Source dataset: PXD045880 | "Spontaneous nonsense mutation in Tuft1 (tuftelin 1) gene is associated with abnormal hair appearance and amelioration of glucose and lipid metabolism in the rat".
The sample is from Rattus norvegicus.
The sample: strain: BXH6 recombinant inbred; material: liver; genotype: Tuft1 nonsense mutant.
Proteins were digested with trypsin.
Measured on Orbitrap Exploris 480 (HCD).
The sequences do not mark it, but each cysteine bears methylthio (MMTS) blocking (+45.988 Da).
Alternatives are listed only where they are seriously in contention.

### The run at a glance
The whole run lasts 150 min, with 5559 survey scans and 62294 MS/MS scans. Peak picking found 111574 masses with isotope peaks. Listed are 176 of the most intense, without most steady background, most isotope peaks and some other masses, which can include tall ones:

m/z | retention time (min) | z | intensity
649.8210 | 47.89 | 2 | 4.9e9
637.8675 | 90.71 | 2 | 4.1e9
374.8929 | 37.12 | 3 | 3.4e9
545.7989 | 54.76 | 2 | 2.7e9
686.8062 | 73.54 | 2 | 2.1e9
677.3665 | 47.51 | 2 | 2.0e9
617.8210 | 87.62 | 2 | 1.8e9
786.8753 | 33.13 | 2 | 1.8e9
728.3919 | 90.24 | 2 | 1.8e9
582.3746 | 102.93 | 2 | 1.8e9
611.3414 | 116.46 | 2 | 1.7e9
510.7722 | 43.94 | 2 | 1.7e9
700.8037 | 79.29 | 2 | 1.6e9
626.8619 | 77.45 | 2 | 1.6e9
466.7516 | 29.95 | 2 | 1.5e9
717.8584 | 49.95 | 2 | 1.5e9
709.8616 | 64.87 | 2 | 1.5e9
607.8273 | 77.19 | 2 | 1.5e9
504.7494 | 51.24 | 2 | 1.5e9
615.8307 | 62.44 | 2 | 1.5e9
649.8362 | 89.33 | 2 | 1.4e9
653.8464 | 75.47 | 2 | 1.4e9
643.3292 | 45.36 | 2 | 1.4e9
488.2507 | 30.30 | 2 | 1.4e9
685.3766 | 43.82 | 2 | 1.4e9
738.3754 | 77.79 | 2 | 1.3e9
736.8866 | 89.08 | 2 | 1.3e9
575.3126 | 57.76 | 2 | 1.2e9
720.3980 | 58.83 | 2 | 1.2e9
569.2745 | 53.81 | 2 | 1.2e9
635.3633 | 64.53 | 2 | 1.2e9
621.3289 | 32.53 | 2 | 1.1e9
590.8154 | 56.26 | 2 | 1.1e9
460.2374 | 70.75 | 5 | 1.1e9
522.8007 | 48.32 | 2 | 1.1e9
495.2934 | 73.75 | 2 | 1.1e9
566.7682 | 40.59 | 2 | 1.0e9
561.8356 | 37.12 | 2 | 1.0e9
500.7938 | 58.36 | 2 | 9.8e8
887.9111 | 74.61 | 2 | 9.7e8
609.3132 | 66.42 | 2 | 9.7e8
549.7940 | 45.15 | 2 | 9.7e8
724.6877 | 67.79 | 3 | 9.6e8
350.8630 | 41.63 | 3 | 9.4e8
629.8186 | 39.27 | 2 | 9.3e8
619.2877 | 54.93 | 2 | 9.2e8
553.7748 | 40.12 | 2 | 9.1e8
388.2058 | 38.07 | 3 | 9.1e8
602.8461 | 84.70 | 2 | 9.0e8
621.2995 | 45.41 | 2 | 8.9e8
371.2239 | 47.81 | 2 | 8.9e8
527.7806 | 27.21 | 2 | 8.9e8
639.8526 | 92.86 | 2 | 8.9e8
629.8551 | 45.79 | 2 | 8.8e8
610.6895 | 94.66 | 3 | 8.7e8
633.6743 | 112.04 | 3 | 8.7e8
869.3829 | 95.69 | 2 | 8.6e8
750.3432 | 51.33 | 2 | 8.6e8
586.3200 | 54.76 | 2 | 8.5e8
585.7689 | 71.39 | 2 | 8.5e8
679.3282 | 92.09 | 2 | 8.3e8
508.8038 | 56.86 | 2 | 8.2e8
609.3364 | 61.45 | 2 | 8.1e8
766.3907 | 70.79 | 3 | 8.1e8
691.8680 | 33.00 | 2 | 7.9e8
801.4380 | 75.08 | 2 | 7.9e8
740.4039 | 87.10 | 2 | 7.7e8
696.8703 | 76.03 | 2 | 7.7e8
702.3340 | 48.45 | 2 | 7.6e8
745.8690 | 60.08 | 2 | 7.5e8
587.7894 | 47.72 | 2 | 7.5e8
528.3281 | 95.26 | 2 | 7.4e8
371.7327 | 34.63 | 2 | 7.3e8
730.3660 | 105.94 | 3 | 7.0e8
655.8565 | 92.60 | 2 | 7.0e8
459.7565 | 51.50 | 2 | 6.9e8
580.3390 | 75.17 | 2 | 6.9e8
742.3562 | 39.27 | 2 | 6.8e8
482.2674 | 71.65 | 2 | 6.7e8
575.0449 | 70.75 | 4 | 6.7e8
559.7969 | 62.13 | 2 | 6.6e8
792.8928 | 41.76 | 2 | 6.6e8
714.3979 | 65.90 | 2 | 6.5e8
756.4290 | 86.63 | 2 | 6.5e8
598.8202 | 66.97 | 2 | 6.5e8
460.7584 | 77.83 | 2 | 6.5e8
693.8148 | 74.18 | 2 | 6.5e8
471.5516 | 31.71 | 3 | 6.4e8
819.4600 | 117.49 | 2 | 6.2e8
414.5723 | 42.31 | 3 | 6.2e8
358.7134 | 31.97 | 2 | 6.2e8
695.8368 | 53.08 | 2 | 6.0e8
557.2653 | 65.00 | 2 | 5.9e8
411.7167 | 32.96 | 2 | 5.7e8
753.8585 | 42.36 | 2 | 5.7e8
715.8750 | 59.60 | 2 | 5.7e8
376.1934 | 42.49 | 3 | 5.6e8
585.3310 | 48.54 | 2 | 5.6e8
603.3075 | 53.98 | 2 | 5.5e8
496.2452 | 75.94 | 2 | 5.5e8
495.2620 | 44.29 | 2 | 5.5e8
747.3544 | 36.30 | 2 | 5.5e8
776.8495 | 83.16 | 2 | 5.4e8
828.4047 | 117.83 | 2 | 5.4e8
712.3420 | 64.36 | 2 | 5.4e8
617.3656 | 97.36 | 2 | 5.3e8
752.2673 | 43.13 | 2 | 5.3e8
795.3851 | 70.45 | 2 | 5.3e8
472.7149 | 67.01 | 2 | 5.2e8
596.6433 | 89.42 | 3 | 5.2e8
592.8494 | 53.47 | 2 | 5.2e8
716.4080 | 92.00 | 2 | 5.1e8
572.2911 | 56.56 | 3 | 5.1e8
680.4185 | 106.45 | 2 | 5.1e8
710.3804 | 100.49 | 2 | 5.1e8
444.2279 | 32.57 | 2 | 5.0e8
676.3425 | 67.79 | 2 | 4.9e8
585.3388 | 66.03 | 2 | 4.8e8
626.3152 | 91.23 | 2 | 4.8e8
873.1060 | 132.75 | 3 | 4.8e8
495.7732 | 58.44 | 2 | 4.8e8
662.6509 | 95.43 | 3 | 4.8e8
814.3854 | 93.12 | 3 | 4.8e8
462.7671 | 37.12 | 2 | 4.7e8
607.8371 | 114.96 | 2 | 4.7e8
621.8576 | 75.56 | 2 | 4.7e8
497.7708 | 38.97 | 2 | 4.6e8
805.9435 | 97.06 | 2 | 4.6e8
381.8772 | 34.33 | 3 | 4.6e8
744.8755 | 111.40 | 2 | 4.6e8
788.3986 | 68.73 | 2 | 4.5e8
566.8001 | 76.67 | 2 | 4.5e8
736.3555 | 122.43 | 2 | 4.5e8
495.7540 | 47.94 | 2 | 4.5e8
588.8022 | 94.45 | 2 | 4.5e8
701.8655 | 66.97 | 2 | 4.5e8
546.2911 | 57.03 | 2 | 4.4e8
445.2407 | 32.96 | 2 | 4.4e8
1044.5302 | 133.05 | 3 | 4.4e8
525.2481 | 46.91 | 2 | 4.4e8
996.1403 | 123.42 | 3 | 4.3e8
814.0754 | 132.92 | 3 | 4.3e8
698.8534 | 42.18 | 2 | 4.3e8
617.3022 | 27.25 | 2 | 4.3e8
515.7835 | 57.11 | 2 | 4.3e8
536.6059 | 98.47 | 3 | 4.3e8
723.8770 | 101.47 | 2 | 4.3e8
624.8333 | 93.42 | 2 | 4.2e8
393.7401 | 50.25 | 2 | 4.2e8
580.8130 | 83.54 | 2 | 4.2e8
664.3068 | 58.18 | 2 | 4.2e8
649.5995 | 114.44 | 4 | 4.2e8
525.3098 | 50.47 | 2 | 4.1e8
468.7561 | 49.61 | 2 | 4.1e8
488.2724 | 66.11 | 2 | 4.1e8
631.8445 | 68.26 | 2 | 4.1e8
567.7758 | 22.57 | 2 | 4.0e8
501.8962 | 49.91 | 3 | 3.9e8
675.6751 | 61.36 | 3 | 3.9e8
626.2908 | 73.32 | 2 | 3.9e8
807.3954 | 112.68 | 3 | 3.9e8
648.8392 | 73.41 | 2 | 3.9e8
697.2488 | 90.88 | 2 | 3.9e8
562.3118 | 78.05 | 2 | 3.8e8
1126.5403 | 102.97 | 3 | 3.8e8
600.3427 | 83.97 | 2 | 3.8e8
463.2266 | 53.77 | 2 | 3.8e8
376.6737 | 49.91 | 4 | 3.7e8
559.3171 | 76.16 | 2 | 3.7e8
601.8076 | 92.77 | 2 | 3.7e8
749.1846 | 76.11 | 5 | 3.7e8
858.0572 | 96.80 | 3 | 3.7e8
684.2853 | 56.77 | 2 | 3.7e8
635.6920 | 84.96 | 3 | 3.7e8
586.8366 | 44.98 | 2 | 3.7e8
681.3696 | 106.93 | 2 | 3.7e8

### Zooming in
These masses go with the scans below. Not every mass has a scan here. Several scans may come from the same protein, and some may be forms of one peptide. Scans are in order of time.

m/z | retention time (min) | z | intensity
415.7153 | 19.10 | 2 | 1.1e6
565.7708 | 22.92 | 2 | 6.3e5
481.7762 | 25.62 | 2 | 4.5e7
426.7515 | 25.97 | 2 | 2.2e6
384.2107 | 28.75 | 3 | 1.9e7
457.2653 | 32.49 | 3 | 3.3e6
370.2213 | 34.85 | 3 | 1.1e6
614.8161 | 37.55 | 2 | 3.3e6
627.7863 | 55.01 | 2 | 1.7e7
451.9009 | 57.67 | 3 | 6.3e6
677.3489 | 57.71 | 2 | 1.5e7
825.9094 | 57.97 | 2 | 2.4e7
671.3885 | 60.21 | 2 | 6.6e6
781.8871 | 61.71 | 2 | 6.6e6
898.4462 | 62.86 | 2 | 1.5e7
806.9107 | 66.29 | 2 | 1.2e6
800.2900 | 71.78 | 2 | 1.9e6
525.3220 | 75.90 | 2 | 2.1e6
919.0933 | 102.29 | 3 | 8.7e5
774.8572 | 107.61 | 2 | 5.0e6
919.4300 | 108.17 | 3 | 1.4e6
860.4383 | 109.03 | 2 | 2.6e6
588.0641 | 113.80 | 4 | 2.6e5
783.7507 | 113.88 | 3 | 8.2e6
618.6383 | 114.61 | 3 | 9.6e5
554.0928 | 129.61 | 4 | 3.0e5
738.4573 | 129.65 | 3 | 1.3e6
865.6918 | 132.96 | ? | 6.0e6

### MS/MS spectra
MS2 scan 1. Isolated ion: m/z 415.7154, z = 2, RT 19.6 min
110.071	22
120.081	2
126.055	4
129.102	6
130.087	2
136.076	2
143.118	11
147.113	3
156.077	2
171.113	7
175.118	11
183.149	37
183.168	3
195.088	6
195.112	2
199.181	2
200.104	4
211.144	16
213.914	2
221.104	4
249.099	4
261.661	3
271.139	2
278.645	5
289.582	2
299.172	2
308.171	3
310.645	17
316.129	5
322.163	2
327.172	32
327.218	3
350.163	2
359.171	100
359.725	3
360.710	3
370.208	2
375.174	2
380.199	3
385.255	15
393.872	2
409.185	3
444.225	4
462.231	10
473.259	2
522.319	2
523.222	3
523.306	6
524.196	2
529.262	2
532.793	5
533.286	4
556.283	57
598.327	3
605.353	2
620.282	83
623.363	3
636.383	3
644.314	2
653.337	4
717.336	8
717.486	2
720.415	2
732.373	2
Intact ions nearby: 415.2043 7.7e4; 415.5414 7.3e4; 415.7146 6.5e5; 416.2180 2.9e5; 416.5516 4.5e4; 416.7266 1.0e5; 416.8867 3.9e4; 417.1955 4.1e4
Fragment assignments: 175.118 y1+ +R, 409.185 y3+ +SM(+15.99), 620.282 y5+ +PN, 310.645 y5++, 717.336 y6+ +P, 359.171 y6++, 211.144 b2+ +LP, 556.283 y5-CH4SO+, 278.645 y5-CH4SO++, 653.337 y6-CH4SO+, 327.172 y6-CH4SO++, 350.163 y6-H2O++, 183.149 a2+, 195.112 PP internal
Sequences that fit:
- LPPNSM(+15.99)R - high
Protein: Enoyl-CoA delta isomerase 2 (Eci2, Q5XIC0)

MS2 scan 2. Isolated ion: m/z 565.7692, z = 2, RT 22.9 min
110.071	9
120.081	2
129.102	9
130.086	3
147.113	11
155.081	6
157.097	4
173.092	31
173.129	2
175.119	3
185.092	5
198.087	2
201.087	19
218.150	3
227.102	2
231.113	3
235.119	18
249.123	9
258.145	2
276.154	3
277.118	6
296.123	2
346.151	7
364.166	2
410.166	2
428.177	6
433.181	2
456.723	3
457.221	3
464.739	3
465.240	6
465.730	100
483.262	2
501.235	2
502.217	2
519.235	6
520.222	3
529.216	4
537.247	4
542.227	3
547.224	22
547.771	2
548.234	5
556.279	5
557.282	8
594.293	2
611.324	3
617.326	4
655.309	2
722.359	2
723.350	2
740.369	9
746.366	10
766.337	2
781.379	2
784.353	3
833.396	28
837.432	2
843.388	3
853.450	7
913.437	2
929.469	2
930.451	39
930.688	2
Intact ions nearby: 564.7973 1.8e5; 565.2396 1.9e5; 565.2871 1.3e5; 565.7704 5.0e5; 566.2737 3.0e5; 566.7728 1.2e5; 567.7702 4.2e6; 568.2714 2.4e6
Fragment assignments: 147.113 y1+ +K, 276.154 y2+ +E, 617.326 y5+ +NNL, 746.366 y6+ +E, 833.396 y7+ +S, 930.451 y8+ +P, 465.730 y8++, 201.087 b2+ +AE, 129.102 y1-H2O+, 130.086 y1-NH3+, 258.145 y2-H2O+, 456.723 y8-H2O++, 457.221 y8-NH3++, 173.092 a2+, 157.097 PS-CO internal, 185.092 PS internal, 227.102 EP internal, 428.177 PSEN internal, 655.309 PSENNL internal
Sequences that fit:
- AEPSENNLEK - very high
Protein: Aquaporin-9 (Aqp9, P56627)

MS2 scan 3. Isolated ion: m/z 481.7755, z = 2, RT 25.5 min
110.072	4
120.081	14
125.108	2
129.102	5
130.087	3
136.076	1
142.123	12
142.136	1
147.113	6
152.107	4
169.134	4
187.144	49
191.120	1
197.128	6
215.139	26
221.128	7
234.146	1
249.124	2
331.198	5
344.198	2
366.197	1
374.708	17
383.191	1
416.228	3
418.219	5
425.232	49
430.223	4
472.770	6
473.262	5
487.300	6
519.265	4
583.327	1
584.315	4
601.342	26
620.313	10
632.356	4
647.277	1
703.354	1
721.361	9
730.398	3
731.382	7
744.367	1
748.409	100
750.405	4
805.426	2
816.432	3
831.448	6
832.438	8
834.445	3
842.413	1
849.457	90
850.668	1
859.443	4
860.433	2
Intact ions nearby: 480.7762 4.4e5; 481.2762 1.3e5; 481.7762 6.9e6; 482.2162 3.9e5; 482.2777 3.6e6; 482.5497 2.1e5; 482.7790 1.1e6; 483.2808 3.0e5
Fragment assignments: 147.113 y1+ +K, 234.146 y2+ +S, 331.198 y3+ +P, 487.300 y4+ +R, 601.342 y5+ +N, 748.409 y6+ +F, 374.708 y6++, 849.457 y7+ +T, 425.232 y7++, 215.139 b2+ +IT, 632.356 b5+ +FNR, 816.432 b7+ +PS, 129.102 y1-H2O+, 130.087 y1-NH3+, 583.327 y5-H2O+, 584.315 y5-NH3+, 730.398 y6-H2O+, 731.382 y6-NH3+, 366.197 y6-NH3++, 831.448 y7-H2O+, 832.438 y7-NH3+, 416.228 y7-H2O++, 197.128 b2-H2O+, 344.198 b3-H2O+, 187.144 a2+, 472.770 parent-H2O++, 473.262 parent-NH3++, 221.128 TF-CO internal, 249.124 TF internal, 418.219 FNR internal, 519.265 TFNR internal, 120.081 imm F
Sequences that fit:
- ITFNRPSK - very high
Protein: Enoyl-CoA delta isomerase 2 (Eci2, Q5XIC0)

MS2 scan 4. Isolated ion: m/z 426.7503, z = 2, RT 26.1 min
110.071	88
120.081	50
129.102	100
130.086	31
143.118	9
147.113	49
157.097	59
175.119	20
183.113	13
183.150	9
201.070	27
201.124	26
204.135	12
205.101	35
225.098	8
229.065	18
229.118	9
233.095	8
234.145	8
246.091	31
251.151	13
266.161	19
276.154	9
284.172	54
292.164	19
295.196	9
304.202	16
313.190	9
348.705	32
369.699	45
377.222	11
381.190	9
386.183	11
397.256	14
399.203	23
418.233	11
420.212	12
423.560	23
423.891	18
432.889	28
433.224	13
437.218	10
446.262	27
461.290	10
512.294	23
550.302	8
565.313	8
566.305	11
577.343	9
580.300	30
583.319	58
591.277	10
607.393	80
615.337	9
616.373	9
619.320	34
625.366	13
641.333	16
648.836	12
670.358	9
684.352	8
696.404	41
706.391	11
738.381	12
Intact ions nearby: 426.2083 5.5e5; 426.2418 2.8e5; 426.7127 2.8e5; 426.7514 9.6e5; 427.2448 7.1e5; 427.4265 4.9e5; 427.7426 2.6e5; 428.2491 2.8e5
Fragment assignments: 147.113 y1+ +K, 276.154 y2+ +E, 446.262 y4+ +GL, 583.319 y5+ +H, 292.164 y5++, 696.404 y6+ +I, 348.705 y6++, 157.097 b2+ +GV, 577.343 b6+, 706.391 b7+ +E, 130.086 y1-NH3+, 565.313 y5-H2O+, 129.102 a2+, 418.233 parent-NH3++, 110.071 imm H
Sequences that fit:
- GVIHGLEK - very high
Protein: Stabilin-2 (Stab2, E0X583)

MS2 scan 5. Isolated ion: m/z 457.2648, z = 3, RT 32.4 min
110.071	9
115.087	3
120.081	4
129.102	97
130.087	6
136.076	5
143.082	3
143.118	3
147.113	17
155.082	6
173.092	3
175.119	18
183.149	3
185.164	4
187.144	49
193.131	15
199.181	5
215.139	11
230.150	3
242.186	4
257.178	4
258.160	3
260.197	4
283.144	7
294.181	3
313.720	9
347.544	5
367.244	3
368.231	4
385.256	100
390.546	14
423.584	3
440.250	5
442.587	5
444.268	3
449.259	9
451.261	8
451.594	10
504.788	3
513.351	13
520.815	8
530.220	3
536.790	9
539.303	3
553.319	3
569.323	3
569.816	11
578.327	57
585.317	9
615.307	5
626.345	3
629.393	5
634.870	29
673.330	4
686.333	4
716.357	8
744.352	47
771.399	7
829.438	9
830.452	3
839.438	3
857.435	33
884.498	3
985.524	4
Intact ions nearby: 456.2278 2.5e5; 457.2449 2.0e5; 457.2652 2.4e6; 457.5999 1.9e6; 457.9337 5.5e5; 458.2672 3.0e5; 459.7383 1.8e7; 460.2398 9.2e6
Fragment assignments: 175.119 y1+ +R, 385.256 y3+ +PI, 193.131 y3++, 513.351 y4+ +K, 257.178 y4++, 313.720 y5++ +L, 520.815 y8++ +REE, 347.544 y8+++, 578.327 y9++ +D, 634.870 y10++ +L, 423.584 y10+++, 215.139 b2+ +TL, 615.307 b5+ +DRE, 744.352 b6+ +E, 857.435 b7+ +L, 985.524 b8+ +K, 367.244 y3-H2O+, 368.231 y3-NH3+, 569.323 y9-H2O++, 569.816 y9-NH3++, 187.144 a2+, 716.357 a6+, 829.438 a7+, 451.261 parent-H2O+++, 451.594 parent-NH3+++, 242.186 LK internal, 530.220 DREE internal
Sequences that fit:
- TLDREELKPIR - very high
Protein: Carnitine O-palmitoyltransferase 1, liver isoform (Cpt1a, P32198)

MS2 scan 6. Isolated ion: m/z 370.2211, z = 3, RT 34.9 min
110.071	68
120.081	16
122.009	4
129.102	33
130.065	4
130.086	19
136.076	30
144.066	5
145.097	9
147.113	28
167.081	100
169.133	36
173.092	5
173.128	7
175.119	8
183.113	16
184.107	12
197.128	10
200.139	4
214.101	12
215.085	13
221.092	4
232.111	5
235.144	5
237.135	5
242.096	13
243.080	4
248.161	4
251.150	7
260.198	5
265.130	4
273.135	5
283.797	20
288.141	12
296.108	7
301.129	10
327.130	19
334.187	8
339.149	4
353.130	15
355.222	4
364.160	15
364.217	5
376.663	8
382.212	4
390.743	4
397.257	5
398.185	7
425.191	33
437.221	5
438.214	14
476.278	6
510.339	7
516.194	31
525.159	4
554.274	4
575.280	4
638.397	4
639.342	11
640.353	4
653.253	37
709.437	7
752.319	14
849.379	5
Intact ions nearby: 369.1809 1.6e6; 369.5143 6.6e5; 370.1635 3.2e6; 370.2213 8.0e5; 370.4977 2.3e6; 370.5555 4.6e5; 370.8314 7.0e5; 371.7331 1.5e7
Fragment assignments: 147.113 y1+ +K, 260.198 y2+ +L, 397.257 y3+ +H, 510.339 y4+ +L, 638.397 y5+ +Q, 709.437 y6+ +A, 355.222 y6++, 390.743 y7++ +A, 129.102 y1-H2O+, 130.086 y1-NH3+, 382.212 b4-H2O+, 200.139 a2+, 364.217 parent-H2O+++, 110.071 imm H
Sequences that fit:
- QVTAAQLHLK - very high
Protein: Large ribosomal subunit protein uL13m (Mrpl13, F7FDQ1)
Likely co-fragmented peptide: QMPVHYGCK (3+, m/z 370.16): 296.108 y2+, 353.130 y3+, 516.194 y4+, 653.253 y5+, 752.319 y6+, 849.379 y7+

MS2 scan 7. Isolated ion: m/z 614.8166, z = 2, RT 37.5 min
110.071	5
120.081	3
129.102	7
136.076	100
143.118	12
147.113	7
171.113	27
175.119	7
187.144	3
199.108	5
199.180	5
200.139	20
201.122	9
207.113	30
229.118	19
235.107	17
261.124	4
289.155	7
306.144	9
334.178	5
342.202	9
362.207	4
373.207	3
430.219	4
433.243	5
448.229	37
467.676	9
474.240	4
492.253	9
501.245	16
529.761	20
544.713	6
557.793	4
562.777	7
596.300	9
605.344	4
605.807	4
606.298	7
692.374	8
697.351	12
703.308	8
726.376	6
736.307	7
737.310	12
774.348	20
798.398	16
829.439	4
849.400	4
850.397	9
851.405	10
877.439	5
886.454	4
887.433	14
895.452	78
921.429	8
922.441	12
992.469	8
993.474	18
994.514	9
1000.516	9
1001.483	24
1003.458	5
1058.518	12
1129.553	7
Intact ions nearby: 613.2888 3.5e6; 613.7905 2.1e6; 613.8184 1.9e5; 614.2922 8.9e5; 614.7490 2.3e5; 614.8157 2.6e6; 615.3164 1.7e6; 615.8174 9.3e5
Fragment assignments: 147.113 y1+ +K, 362.207 y3+ +SQ, 433.243 y4+ +A, 596.300 y5+ +Y, 697.351 y6+ +T, 798.398 y7+ +T, 895.452 y8+ +P, 448.229 y8++, 1058.518 y9+ +Y, 529.761 y9++, 1129.553 y10+ +A, 171.113 b2+ +VA, 334.178 b3+ +Y, 129.102 y1-H2O+, 877.439 y8-H2O+, 143.118 a2+, 605.807 parent-H2O++, 606.298 parent-NH3++, 199.108 PT internal, 207.113 AY-CO internal, 235.107 AY internal, 261.124 YP internal, 136.076 imm Y
Sequences that fit:
- VAYPTTYASQK - very high
Protein: Stabilin-2 (Stab2, E0X583)

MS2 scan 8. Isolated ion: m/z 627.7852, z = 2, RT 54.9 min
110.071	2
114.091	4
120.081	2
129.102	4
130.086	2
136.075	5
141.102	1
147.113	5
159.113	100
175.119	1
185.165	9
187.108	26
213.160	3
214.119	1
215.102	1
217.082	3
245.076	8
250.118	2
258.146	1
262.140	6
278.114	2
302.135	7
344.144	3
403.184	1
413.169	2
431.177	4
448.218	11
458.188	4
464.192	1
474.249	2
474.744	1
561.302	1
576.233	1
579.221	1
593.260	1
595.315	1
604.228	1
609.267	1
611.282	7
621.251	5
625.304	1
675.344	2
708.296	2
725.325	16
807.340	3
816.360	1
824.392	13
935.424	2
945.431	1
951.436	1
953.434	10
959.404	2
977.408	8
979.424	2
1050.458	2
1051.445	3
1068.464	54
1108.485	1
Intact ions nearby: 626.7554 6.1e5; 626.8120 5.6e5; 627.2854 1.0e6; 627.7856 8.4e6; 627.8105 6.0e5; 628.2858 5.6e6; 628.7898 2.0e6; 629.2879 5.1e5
Fragment assignments: 147.113 y1+ +K, 262.140 y2+ +D, 448.218 y3+ +W, 611.282 y4+ +Y, 725.325 y5+ +N, 824.392 y6+ +V, 953.434 y7+ +E, 1068.464 y8+ +D, 187.108 b2+ +SV, 302.135 b3+ +D, 431.177 b4+ +E, 129.102 y1-H2O+, 130.086 y1-NH3+, 708.296 y5-NH3+, 935.424 y7-H2O+, 1050.458 y8-H2O+, 1051.445 y8-NH3+, 413.169 b4-H2O+, 159.113 a2+, 403.184 a4+, 214.119 VN internal, 215.102 VD internal, 217.082 DE-CO internal, 245.076 DE internal, 250.118 NY-CO internal, 278.114 NY internal, 344.144 VDE internal, 458.188 DEVN internal, 464.192 NYW internal, 579.221 NYWD internal, 136.075 imm Y
Sequences that fit:
- SVDEVNYWDK - very high
Protein: 2-oxoisovalerate dehydrogenase subunit alpha, mitochondrial (Bckdha, P11960)

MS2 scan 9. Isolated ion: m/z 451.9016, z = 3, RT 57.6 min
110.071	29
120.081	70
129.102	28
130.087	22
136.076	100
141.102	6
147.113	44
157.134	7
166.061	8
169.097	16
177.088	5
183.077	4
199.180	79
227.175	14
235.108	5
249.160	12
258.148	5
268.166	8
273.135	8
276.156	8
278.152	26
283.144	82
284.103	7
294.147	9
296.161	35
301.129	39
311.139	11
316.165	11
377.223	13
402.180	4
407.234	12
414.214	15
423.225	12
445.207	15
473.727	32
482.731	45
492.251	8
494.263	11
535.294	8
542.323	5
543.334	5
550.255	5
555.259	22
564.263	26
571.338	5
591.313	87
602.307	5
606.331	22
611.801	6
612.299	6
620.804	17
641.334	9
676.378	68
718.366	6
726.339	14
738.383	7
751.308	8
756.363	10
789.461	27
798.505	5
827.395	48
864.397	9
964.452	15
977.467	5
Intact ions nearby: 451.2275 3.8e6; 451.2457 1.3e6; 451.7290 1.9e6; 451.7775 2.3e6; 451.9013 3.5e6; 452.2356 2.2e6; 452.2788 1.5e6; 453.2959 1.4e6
Fragment assignments: 147.113 y1+ +K, 278.152 y2+ +M, 377.223 y3+ +V, 492.251 y4+ +D, 726.339 y6+ +SF, 827.395 y7+ +T, 964.452 y8+ +H, 482.731 y8++, 564.263 y9++ +Y, 620.804 y10++ +I, 227.175 b2+ +II, 977.467 b8+, 129.102 y1-H2O+, 130.087 y1-NH3+, 473.727 y8-H2O++, 555.259 y9-H2O++, 611.801 y10-H2O++, 612.299 y10-NH3++, 199.180 a2+, 235.108 SF internal, 273.135 YH-CO internal, 301.129 YH internal, 402.180 YHT internal, 414.214 IYH internal, 110.071 imm H, 120.081 imm F, 136.076 imm Y
Sequences that fit:
- IIYHTSFDVMK - very high
Protein: Sulfotransferase 1C1 (Sult1c1, P50237)
Likely co-fragmented peptide: YFPAFEK (2+, m/z 451.23): 276.156 y2+, 311.139 b2+, 423.225 y3+, 494.263 y4+, 591.313 y5+, 738.383 y6+

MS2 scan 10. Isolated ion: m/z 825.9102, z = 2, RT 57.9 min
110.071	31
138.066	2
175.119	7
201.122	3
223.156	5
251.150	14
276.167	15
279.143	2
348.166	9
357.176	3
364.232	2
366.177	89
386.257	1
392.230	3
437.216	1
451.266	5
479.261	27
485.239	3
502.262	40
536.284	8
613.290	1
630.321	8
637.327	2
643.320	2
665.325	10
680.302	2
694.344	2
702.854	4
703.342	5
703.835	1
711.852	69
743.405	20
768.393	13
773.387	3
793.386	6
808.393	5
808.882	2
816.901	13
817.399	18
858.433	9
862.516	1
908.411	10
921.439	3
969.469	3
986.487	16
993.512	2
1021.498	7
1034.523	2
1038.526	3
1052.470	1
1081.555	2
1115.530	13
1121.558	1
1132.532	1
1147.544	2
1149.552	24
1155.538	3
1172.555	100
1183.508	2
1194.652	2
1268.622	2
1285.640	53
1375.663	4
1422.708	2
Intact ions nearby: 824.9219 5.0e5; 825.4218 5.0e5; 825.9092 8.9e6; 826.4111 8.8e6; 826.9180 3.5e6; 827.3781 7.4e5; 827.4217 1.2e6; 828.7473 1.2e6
Fragment assignments: 175.119 y1+ +R, 276.167 y2+ +T, 502.262 y4+ +PE, 630.321 y5+ +Q, 743.405 y6+ +L, 858.433 y7+ +D, 986.487 y8+ +Q, 1115.530 y9+ +E, 1172.555 y10+ +G, 1285.640 y11+ +L, 643.320 y11++, 1422.708 y12+ +H, 711.852 y12++, 768.393 y13++ +L, 366.177 b3+ +DLH, 479.261 b4+ +L, 536.284 b5+ +G, 665.325 b6+ +E, 793.386 b7+ +Q, 908.411 b8+ +D, 1021.498 b9+ +L, 1149.552 b10+ +Q, 485.239 y4-NH3+, 613.290 y5-NH3+, 969.469 y8-NH3+, 1155.538 y10-NH3+, 1268.622 y11-NH3+, 702.854 y12-H2O++, 703.342 y12-NH3++, 348.166 b3-H2O+, 1132.532 b10-NH3+, 201.122 a2+, 451.266 a4+, 637.327 a6+, 1121.558 a10+, 816.901 parent-H2O++, 817.399 parent-NH3++, 223.156 LH-CO internal, 251.150 LH internal, 357.176 QDL internal, 364.232 LHL internal, 437.216 HLGE internal, 110.071 imm H
Sequences that fit:
- DLHLGEQDLQPETR - very high
Protein: Sulfotransferase 1C1 (Sult1c1, P50237)

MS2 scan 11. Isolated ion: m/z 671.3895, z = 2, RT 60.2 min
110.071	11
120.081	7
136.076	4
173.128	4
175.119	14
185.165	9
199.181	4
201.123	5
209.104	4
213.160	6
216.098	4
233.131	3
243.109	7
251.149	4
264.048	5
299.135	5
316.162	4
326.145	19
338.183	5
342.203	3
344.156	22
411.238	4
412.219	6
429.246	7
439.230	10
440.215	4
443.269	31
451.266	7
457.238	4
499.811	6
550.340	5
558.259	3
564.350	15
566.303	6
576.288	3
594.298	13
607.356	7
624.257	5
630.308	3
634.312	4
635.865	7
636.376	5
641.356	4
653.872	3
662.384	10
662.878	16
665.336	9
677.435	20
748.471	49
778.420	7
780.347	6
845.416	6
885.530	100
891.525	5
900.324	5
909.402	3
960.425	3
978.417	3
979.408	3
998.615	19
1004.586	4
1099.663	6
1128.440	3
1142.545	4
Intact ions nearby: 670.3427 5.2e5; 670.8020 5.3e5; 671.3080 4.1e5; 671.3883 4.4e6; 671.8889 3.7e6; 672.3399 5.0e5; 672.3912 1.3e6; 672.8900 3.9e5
Fragment assignments: 175.119 y1+ +R, 338.183 y2+ +Y, 451.266 y3+ +L, 564.350 y4+ +L, 677.435 y5+ +I, 748.471 y6+ +A, 885.530 y7+ +H, 443.269 y7++, 998.615 y8+ +I, 499.811 y8++, 1099.663 y9+ +T, 607.356 y10++ +N, 635.865 y11++ +G, 243.109 b3+ +AGN, 344.156 b4+ +T, 457.238 b5+ +I, 594.298 b6+ +H, 665.336 b7+ +A, 778.420 b8+ +I, 1004.586 b10+ +LL, 326.145 b4-H2O+, 439.230 b5-H2O+, 440.215 b5-NH3+, 576.288 b6-H2O+, 316.162 a4+, 429.246 a5+, 566.303 a6+, 662.384 parent-H2O++, 662.878 parent-NH3++, 209.104 HA internal, 216.098 NT internal, 251.149 IH internal, 110.071 imm H, 136.076 imm Y
Sequences that fit:
- AGNTIHAILLYR - very high
Protein: Carnitine O-palmitoyltransferase 1, liver isoform (Cpt1a, P32198)

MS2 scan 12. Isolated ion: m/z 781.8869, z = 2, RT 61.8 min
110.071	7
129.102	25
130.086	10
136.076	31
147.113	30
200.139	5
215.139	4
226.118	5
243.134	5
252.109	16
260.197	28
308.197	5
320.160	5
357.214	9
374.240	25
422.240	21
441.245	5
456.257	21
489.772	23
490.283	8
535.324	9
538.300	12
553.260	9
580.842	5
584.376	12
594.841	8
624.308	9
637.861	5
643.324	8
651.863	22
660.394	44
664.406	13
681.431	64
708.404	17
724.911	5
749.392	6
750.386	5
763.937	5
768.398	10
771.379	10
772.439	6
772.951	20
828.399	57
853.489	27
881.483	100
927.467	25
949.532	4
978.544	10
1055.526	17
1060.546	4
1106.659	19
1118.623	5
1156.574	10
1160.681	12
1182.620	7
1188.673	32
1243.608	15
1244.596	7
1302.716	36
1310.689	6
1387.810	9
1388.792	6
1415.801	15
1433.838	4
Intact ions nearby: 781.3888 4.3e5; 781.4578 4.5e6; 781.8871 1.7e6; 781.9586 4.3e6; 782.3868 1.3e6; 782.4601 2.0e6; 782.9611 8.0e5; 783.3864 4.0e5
Fragment assignments: 624.308 y6+, 771.379 y7+ +F, 828.399 y8+ +G, 927.467 y9+ +V, 1055.526 y10+ +Q, 1156.574 y11+ +T, 1243.608 y12+ +S, 320.160 b3+ +GVY, 129.102 a2+, 136.076 imm Y
Sequences that fit:
- GVYSTQVGFAGGYTR - very high
Protein: Mitochondrial peptide methionine sulfoxide reductase (Msra, Q923M1)
Likely co-fragmented peptide: IEGRPGASLPPLNLK (2+, m/z 781.46): 147.113 y1+, 243.134 b2+, 260.197 y2+, 374.240 y3+, 456.257 b4+, 584.376 y5+, 681.431 y6+, 768.398 b8+, 881.483 b9+, 1106.659 y11+, 1188.673 b12+, 1302.716 b13+, 1415.801 b14+

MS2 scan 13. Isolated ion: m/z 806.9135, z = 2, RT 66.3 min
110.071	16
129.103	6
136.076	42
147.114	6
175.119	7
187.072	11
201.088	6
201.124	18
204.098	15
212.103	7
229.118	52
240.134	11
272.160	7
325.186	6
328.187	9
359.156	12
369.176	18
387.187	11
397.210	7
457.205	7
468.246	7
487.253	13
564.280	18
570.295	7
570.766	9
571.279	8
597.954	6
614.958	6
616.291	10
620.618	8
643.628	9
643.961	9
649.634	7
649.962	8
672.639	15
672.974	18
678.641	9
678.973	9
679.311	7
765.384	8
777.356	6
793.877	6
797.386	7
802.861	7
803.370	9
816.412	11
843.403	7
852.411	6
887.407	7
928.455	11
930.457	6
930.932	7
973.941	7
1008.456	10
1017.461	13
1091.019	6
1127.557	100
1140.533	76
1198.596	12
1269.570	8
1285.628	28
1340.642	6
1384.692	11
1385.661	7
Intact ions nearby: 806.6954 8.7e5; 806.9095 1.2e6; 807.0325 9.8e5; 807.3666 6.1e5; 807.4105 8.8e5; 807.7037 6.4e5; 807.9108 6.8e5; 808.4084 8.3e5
Fragment assignments: 147.114 y1+ +K, 487.253 y5+, 616.291 y6+ +E, 816.412 y8+ +SI, 1127.557 y11+ +PDV, 564.280 y11++, 1198.596 y12+ +A, 1285.628 y13+ +S, 1384.692 y14+ +V, 229.118 b2+ +VE, 328.187 b3+ +V, 129.103 y1-H2O+, 397.210 b4-H2O+, 468.246 b5-H2O+, 201.124 a2+, 387.187 EVSA internal
Sequences that fit:
- VEVSAPDVSIEGPEGK - very high
Protein: AHNAK nucleoprotein (Ahnak, A0ABK0LFP9)
Likely co-fragmented peptide: IGTAEPDYGALYEGR (2+, m/z 806.39): 175.119 y1+, 272.160 b3+, 765.384 y7+, 928.455 y8+, 1140.533 y10+, 1269.570 y11+

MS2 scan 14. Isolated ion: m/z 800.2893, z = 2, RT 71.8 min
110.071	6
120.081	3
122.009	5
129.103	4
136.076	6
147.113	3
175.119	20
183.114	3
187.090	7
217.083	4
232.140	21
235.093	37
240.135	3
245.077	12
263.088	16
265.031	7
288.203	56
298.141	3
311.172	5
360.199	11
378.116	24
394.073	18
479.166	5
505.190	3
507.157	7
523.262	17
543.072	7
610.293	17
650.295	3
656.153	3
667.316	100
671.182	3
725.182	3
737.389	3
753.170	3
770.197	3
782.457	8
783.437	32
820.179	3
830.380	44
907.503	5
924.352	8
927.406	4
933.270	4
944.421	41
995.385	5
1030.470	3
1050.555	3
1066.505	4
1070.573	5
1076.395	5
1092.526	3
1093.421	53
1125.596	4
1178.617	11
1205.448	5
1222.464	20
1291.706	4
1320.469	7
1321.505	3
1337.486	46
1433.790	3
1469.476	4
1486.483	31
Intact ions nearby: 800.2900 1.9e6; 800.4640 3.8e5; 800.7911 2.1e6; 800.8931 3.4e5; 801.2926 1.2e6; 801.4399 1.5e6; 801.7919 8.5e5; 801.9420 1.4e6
Fragment assignments: 175.119 y1+ +R, 232.140 y2+ +G, 360.199 y3+ +Q, 523.262 y4+ +Y, 610.293 y5+ +S, 667.316 y6+ +G, 830.380 y7+ +Y, 944.421 y8+ +N, 1093.421 y9+ +C, 1222.464 y10+ +E, 1337.486 y11+ +D, 1486.483 y12+ +C, 263.088 b2+ +IC, 378.116 b3+ +D, 507.157 b4+ +E, 656.153 b5+ +C, 770.197 b6+ +N, 650.295 y6-NH3+, 1076.395 y9-NH3+, 1320.469 y11-NH3+, 245.077 b2-H2O+, 753.170 b6-NH3+, 235.093 a2+, 479.166 a4+, 265.031 CD internal, 394.073 CDE internal, 543.072 CDEC internal, 136.076 imm Y
Sequences that fit:
- ICDECNYGSYQGR - very high
Protein: PHD finger-like domain-containing protein 5A (Phf5a, P83871)

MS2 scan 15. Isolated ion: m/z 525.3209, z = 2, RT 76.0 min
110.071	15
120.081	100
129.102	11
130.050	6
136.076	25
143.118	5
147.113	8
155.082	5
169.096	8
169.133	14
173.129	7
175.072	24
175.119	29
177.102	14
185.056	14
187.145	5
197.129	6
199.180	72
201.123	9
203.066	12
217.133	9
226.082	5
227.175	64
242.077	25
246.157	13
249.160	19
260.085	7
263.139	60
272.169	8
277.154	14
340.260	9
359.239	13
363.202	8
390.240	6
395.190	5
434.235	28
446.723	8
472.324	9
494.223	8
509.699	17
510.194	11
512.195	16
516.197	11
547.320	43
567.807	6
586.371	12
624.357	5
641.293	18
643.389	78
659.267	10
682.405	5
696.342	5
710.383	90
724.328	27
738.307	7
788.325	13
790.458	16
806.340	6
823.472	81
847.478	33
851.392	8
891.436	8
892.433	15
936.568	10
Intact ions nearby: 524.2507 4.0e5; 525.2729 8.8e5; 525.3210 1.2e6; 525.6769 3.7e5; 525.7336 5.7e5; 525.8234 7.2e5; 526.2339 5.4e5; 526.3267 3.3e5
Fragment assignments: 175.119 y1+ +R, 363.202 y3+ +ST, 434.235 y4+ +A, 547.320 y5+ +L, 710.383 y6+ +Y, 823.472 y7+ +I, 227.175 b2+ +LL, 340.260 b3+ +I, 199.180 a2+, 390.240 LIY internal, 136.076 imm Y
Sequences that fit:
- LLIYLASTR - very high
Protein: Ig-like domain-containing protein (ENSRNOG00000067894, F1M5J8)

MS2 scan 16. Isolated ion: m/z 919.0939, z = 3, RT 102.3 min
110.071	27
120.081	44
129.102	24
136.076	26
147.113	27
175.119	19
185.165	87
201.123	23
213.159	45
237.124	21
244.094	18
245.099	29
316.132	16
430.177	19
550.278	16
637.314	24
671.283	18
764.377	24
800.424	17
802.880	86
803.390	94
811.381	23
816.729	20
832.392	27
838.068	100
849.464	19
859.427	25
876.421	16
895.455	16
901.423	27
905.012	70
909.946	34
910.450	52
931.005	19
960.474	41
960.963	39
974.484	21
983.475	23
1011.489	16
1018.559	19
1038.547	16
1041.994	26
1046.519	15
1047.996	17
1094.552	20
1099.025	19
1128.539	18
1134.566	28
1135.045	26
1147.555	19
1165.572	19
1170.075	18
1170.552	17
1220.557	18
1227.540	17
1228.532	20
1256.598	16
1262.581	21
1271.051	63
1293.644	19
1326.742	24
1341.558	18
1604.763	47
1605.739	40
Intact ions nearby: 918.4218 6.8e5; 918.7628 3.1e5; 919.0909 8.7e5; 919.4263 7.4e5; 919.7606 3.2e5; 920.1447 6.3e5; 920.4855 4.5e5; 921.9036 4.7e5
Fragment assignments: 175.119 y1+ +R, 550.278 y4+ +PFM, 637.314 y5+ +S, 974.484 y8+ +HSI, 1220.557 y10+ +MD, 1604.763 y14+, 802.880 y14++, 859.427 y15++ +L, 909.946 y16++ +T, 960.474 y17++ +T, 1041.994 y18++ +Y, 1099.025 y19++ +N, 1256.598 y22++ +PM(+15.99)A, 244.094 b2+ +EN, 901.423 y16-NH3++, 316.132 PM(+15.99)A internal, 430.177 NPM(+15.99)A internal, 110.071 imm H, 120.081 imm F, 136.076 imm Y, 910.450 y16++ 13C
Sequences that fit:
- ENPM(+15.99)ANYTTLPSSIMDHSISPFMR - very high
Protein: Sulfotransferase 1C1 (Sult1c1, P50237)

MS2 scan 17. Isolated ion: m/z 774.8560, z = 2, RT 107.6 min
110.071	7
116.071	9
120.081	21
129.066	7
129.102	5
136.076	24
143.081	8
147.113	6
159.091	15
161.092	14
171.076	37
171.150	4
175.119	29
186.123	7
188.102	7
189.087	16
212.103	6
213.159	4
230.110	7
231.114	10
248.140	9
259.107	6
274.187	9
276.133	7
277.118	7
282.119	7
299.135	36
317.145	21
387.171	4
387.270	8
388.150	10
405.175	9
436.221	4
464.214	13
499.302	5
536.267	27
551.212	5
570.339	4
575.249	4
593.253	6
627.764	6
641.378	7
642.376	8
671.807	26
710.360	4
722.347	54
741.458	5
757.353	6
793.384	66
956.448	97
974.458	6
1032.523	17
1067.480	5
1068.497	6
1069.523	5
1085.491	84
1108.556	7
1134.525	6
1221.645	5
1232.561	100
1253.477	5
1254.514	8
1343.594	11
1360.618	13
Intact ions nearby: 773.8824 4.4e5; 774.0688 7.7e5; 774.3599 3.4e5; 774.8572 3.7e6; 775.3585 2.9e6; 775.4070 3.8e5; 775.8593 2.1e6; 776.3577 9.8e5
Fragment assignments: 175.119 y1+ +R, 274.187 y2+ +V, 387.270 y3+ +L, 536.267 y4+ +C, 722.347 y5+ +W, 793.384 y6+ +A, 956.448 y7+ +Y, 1085.491 y8+ +E, 1232.561 y9+ +F, 1360.618 y10+ +Q, 189.087 b2+ +ST, 317.145 b3+ +Q, 464.214 b4+ +F, 593.253 b5+ +E, 1067.480 y8-H2O+, 1343.594 y10-NH3+, 671.807 y10-H2O++, 171.076 b2-H2O+, 299.135 b3-H2O+, 575.249 b5-H2O+, 161.092 a2+, 436.221 a4+, 213.159 LV internal, 248.140 QF-CO internal, 259.107 FE-H2O internal, 276.133 QF internal, 277.118 FE internal, 405.175 QFE internal, 120.081 imm F, 136.076 imm Y, 159.091 imm W
Sequences that fit:
- STQFEYAWCLVR - very high
Protein: Mitochondrial fission 1 protein (Fis1, P84817)

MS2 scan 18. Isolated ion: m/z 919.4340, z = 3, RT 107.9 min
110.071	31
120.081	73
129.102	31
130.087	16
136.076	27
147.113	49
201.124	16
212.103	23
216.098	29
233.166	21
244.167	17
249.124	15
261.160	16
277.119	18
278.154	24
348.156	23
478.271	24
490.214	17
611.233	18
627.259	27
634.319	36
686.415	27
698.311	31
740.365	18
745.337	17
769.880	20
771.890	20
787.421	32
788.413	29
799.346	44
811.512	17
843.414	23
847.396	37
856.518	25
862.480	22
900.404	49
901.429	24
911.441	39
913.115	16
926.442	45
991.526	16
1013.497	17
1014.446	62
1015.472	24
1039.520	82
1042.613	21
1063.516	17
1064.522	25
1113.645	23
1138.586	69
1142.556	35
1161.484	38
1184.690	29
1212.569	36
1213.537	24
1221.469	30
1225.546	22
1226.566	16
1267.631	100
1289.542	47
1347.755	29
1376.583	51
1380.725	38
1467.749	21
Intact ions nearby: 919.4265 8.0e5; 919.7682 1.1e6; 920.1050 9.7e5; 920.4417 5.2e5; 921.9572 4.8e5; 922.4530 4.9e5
Fragment assignments: 147.113 y1+ +K, 278.154 y2+ +M, 478.271 y4+ +SL, 627.259 y5+ +C, 698.311 y6+ +A, 799.346 y7+ +T, 900.404 y8+ +T, 1014.446 y9+ +N, 1161.484 y10+ +M(+15.99), 1289.542 y12+ +GA, 1376.583 y13+ +S, 745.337 y14++ +L, 277.119 b2+ +FE, 348.156 b3+ +A, 740.365 b7+, 926.442 b9+ +DA, 1039.520 b10+ +L, 1138.586 b11+ +V, 1267.631 b12+ +E, 634.319 b12++, 1380.725 b13+ +L, 1467.749 b14+ +S, 129.102 y1-H2O+, 130.087 y1-NH3+, 1225.546 y12-CH4SO+, 249.124 a2+, 201.124 LS internal, 216.098 NT internal, 110.071 imm H, 120.081 imm F
Sequences that fit:
- FEALAAHDALVELSGAM(+15.99)NTTACSLMK - very high
Protein: Fumarate hydratase, mitochondrial (Fh, P14408)

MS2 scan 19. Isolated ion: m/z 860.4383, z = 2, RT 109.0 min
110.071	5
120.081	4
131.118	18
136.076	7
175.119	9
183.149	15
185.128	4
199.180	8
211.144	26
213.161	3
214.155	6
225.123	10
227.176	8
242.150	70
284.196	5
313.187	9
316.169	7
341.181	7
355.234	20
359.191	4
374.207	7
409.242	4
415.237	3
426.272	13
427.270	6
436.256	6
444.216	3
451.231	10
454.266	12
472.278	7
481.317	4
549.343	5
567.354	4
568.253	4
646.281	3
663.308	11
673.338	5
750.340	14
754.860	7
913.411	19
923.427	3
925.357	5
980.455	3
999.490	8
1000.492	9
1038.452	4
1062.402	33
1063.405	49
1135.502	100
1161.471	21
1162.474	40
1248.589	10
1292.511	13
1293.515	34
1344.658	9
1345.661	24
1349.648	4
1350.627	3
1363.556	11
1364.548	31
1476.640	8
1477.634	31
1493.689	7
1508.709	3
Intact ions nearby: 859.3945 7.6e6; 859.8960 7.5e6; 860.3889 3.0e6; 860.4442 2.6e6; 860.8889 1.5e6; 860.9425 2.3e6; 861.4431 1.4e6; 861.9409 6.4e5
Fragment assignments: 175.119 y1+ +R, 925.357 y7+, 1038.452 y8+ +L, 1135.502 y9+ +P, 568.253 y9++, 1248.589 y10+ +I, 1349.648 y11+ +T, 1493.689 y13+ +GS, 227.176 b2+ +LL, 284.196 b3+ +G, 472.278 b5+ +ST, 454.266 b5-H2O+, 567.354 b6-H2O+, 199.180 a2+, 359.191 LGST internal
Sequences that fit:
- LLGSTIPLCSAQWER - very high
Protein: Carnitine O-palmitoyltransferase 1, liver isoform (Cpt1a, P32198)
Likely co-fragmented peptide: LQLAMVCYSPDFER (2+, m/z 859.39): 242.150 b2+, 355.234 b3+, 426.272 b4+, 451.231 y3+, 663.308 y5+, 750.340 y6+, 913.411 y7+, 1062.402 y8+, 1161.471 y9+, 1292.511 y10+, 1363.556 y11+, 1476.640 y12+

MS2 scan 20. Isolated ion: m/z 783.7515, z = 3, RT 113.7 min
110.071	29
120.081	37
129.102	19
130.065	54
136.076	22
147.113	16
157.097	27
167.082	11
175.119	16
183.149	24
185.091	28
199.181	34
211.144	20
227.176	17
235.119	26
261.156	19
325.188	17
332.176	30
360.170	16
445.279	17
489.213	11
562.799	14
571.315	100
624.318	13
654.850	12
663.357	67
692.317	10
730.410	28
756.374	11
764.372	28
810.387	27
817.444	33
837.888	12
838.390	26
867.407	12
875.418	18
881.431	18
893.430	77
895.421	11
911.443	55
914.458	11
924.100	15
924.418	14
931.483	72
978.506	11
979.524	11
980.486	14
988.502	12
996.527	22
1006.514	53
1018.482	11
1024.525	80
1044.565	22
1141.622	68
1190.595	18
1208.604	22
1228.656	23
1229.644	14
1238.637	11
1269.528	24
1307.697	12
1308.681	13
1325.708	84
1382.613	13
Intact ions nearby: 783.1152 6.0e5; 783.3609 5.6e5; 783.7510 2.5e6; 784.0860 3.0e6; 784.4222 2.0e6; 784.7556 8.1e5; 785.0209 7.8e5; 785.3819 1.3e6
Fragment assignments: 147.113 y1+ +K, 261.156 y2+ +N, 445.279 y4+ +LA, 730.410 y7+ +GLD, 817.444 y8+ +S, 931.483 y9+ +N, 1044.565 y10+ +L, 1141.622 y11+ +P, 571.315 y11++, 1228.656 y12+ +S, 1325.708 y13+ +P, 663.357 y13++, 235.119 b2+ +HP, 624.318 b5+ +FIE, 810.387 b6+ +W, 911.443 b7+ +T, 1024.525 b8+ +L, 1208.604 b10+ +PS, 129.102 y1-H2O+, 914.458 y9-NH3+, 562.799 y11-NH3++, 1307.697 y13-H2O+, 1308.681 y13-NH3+, 654.850 y13-NH3++, 893.430 b7-H2O+, 1006.514 b8-H2O+, 1190.595 b10-H2O+, 996.527 a8+, 157.097 PS-CO internal, 167.082 PS-H2O internal, 183.149 LP-CO internal, 185.091 PS internal, 211.144 LP internal, 325.188 PLN internal, 110.071 imm H, 120.081 imm F
Sequences that fit:
- HPFIEWTLPSPLNSGLDLANK - very high
Protein: Sulfotransferase 1C1 (Sult1c1, P50237)

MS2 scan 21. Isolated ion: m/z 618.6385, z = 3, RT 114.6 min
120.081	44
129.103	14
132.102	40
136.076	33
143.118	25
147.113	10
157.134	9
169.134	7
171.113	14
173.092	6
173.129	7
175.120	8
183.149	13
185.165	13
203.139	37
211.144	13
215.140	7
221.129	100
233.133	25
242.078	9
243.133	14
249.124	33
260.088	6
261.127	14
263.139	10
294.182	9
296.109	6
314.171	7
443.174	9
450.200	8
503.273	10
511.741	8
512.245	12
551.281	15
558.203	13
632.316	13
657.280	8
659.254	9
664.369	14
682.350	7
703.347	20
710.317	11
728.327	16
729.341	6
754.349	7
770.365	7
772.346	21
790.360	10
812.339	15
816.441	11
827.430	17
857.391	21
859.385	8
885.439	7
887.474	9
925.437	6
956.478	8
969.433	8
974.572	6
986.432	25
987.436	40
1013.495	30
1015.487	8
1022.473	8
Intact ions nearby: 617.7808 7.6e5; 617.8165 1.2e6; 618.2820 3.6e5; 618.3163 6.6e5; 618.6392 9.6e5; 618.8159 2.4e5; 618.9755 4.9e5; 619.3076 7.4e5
Fragment assignments: 147.113 y1+ +K, 294.182 y2+ +F, 551.281 y4+ +EQ, 664.369 y5+ +I, 827.430 y6+ +Y, 956.478 y7+ +E, 1013.495 y8+ +G, 261.127 b2+ +M(+15.99)L, 728.327 b7+, 129.103 y1-H2O+, 682.350 y12-H2O++, 710.317 b7-H2O+, 233.133 a2+, 120.081 imm F, 136.076 imm Y
Sequences that fit:
- M(+15.99)LPDPGTLGEYIEQFK - very high
Protein: Sulfotransferase 1C1 (Sult1c1, P50237)

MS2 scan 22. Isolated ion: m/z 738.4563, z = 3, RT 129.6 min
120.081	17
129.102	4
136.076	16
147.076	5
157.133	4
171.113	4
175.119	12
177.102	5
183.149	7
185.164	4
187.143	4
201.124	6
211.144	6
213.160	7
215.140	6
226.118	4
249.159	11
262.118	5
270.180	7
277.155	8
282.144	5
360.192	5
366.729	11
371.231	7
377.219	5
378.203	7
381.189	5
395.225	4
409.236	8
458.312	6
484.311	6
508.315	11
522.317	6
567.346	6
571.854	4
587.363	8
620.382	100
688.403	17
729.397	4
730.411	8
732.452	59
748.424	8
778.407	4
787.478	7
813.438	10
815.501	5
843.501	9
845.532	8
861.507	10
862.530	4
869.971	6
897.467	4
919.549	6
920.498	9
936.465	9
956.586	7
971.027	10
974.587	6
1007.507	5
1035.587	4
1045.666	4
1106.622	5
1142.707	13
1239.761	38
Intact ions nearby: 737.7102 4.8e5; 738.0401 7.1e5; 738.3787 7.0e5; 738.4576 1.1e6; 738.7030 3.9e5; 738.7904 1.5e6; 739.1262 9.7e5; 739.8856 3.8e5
Fragment assignments: 175.119 y1+ +R, 409.236 y3+ +PH, 522.317 y4+ +L, 732.452 y6+ +PI, 366.729 y6++, 845.532 y7+ +L, 1142.707 y10+ +PSI, 571.854 y10++, 1239.761 y11+ +P, 620.382 y11++, 277.155 b2+ +IY, 378.203 b3+ +T, 748.424 b7+, 861.507 b8+ +L, 974.587 b9+ +I, 360.192 b3-H2O+, 730.411 b7-H2O+, 843.501 b8-H2O+, 956.586 b9-H2O+, 249.159 a2+, 183.149 IP-CO internal, 185.164 VL-CO internal, 187.143 TL-CO internal, 201.124 SI internal, 211.144 IP internal, 213.160 VL internal, 215.140 TL internal, 270.180 GVL internal, 282.144 PPS internal, 371.231 LTGV internal, 508.315 PPSIL internal, 136.076 imm Y
Sequences that fit:
- IYTLTGVLIPPSILPILPHR - very high
Protein: Stabilin-2 (Stab2, E0X583)

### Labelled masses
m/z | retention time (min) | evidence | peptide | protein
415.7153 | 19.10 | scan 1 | LPPNSM(+15.99)R | Eci2
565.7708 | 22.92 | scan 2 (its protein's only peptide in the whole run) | AEPSENNLEK | Aqp9 (rests on one peptide)
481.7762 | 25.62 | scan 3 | ITFNRPSK | Eci2
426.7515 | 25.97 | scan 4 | GVIHGLEK | Stab2
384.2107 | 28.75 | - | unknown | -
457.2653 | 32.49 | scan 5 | TLDREELKPIR | Cpt1a
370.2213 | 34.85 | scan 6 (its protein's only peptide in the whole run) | QVTAAQLHLK | Mrpl13 (rests on one peptide)
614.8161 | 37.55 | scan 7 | VAYPTTYASQK | Stab2
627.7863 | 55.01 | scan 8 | SVDEVNYWDK | Bckdha
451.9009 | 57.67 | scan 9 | IIYHTSFDVMK | Sult1c1
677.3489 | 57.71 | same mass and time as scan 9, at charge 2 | IIYHTSFDVMK | Sult1c1
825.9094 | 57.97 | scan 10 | DLHLGEQDLQPETR | Sult1c1
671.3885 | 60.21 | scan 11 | AGNTIHAILLYR | Cpt1a
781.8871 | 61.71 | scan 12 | GVYSTQVGFAGGYTR | Msra
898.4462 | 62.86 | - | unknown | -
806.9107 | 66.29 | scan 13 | VEVSAPDVSIEGPEGK | Ahnak
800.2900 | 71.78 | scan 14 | ICDECNYGSYQGR | Phf5a
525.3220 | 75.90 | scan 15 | LLIYLASTR | Ig-like domain-containing protein (F1M5J8)
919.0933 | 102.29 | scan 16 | ENPM(+15.99)ANYTTLPSSIMDHSISPFMR | Sult1c1
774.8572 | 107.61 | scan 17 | STQFEYAWCLVR | Fis1
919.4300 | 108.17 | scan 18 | FEALAAHDALVELSGAM(+15.99)NTTACSLMK | Fh
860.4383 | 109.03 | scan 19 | LLGSTIPLCSAQWER | Cpt1a
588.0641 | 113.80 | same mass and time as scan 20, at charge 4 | HPFIEWTLPSPLNSGLDLANK | Sult1c1
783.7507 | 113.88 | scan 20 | HPFIEWTLPSPLNSGLDLANK | Sult1c1
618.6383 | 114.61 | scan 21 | M(+15.99)LPDPGTLGEYIEQFK | Sult1c1
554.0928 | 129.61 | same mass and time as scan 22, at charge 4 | IYTLTGVLIPPSILPILPHR | Stab2
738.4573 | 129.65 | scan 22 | IYTLTGVLIPPSILPILPHR | Stab2
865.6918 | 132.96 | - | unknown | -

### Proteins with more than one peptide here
- Scans 1 and 3: 2 peptides of Enoyl-CoA delta isomerase 2 (Eci2, Q5XIC0). These scans cover residues 151-158 and 337-343 of its 391 residues.
- Scans 4, 7 and 22: 3 peptides of Stabilin-2 (Stab2, E0X583). These scans cover residues 649-668, 1243-1250 and 2241-2251 of its 2539 residues.
- Scans 5, 11 and 19: 3 peptides of Carnitine O-palmitoyltransferase 1, liver isoform (Cpt1a, P32198). These scans cover residues 272-283 and 285-310 of its 773 residues.
- Scans 9, 10, 16, 20 and 21: 5 peptides of Sulfotransferase 1C1 (Sult1c1, P50237). These scans cover residues 8-21, 87-107, 157-172 and 232-266 of its 304 residues.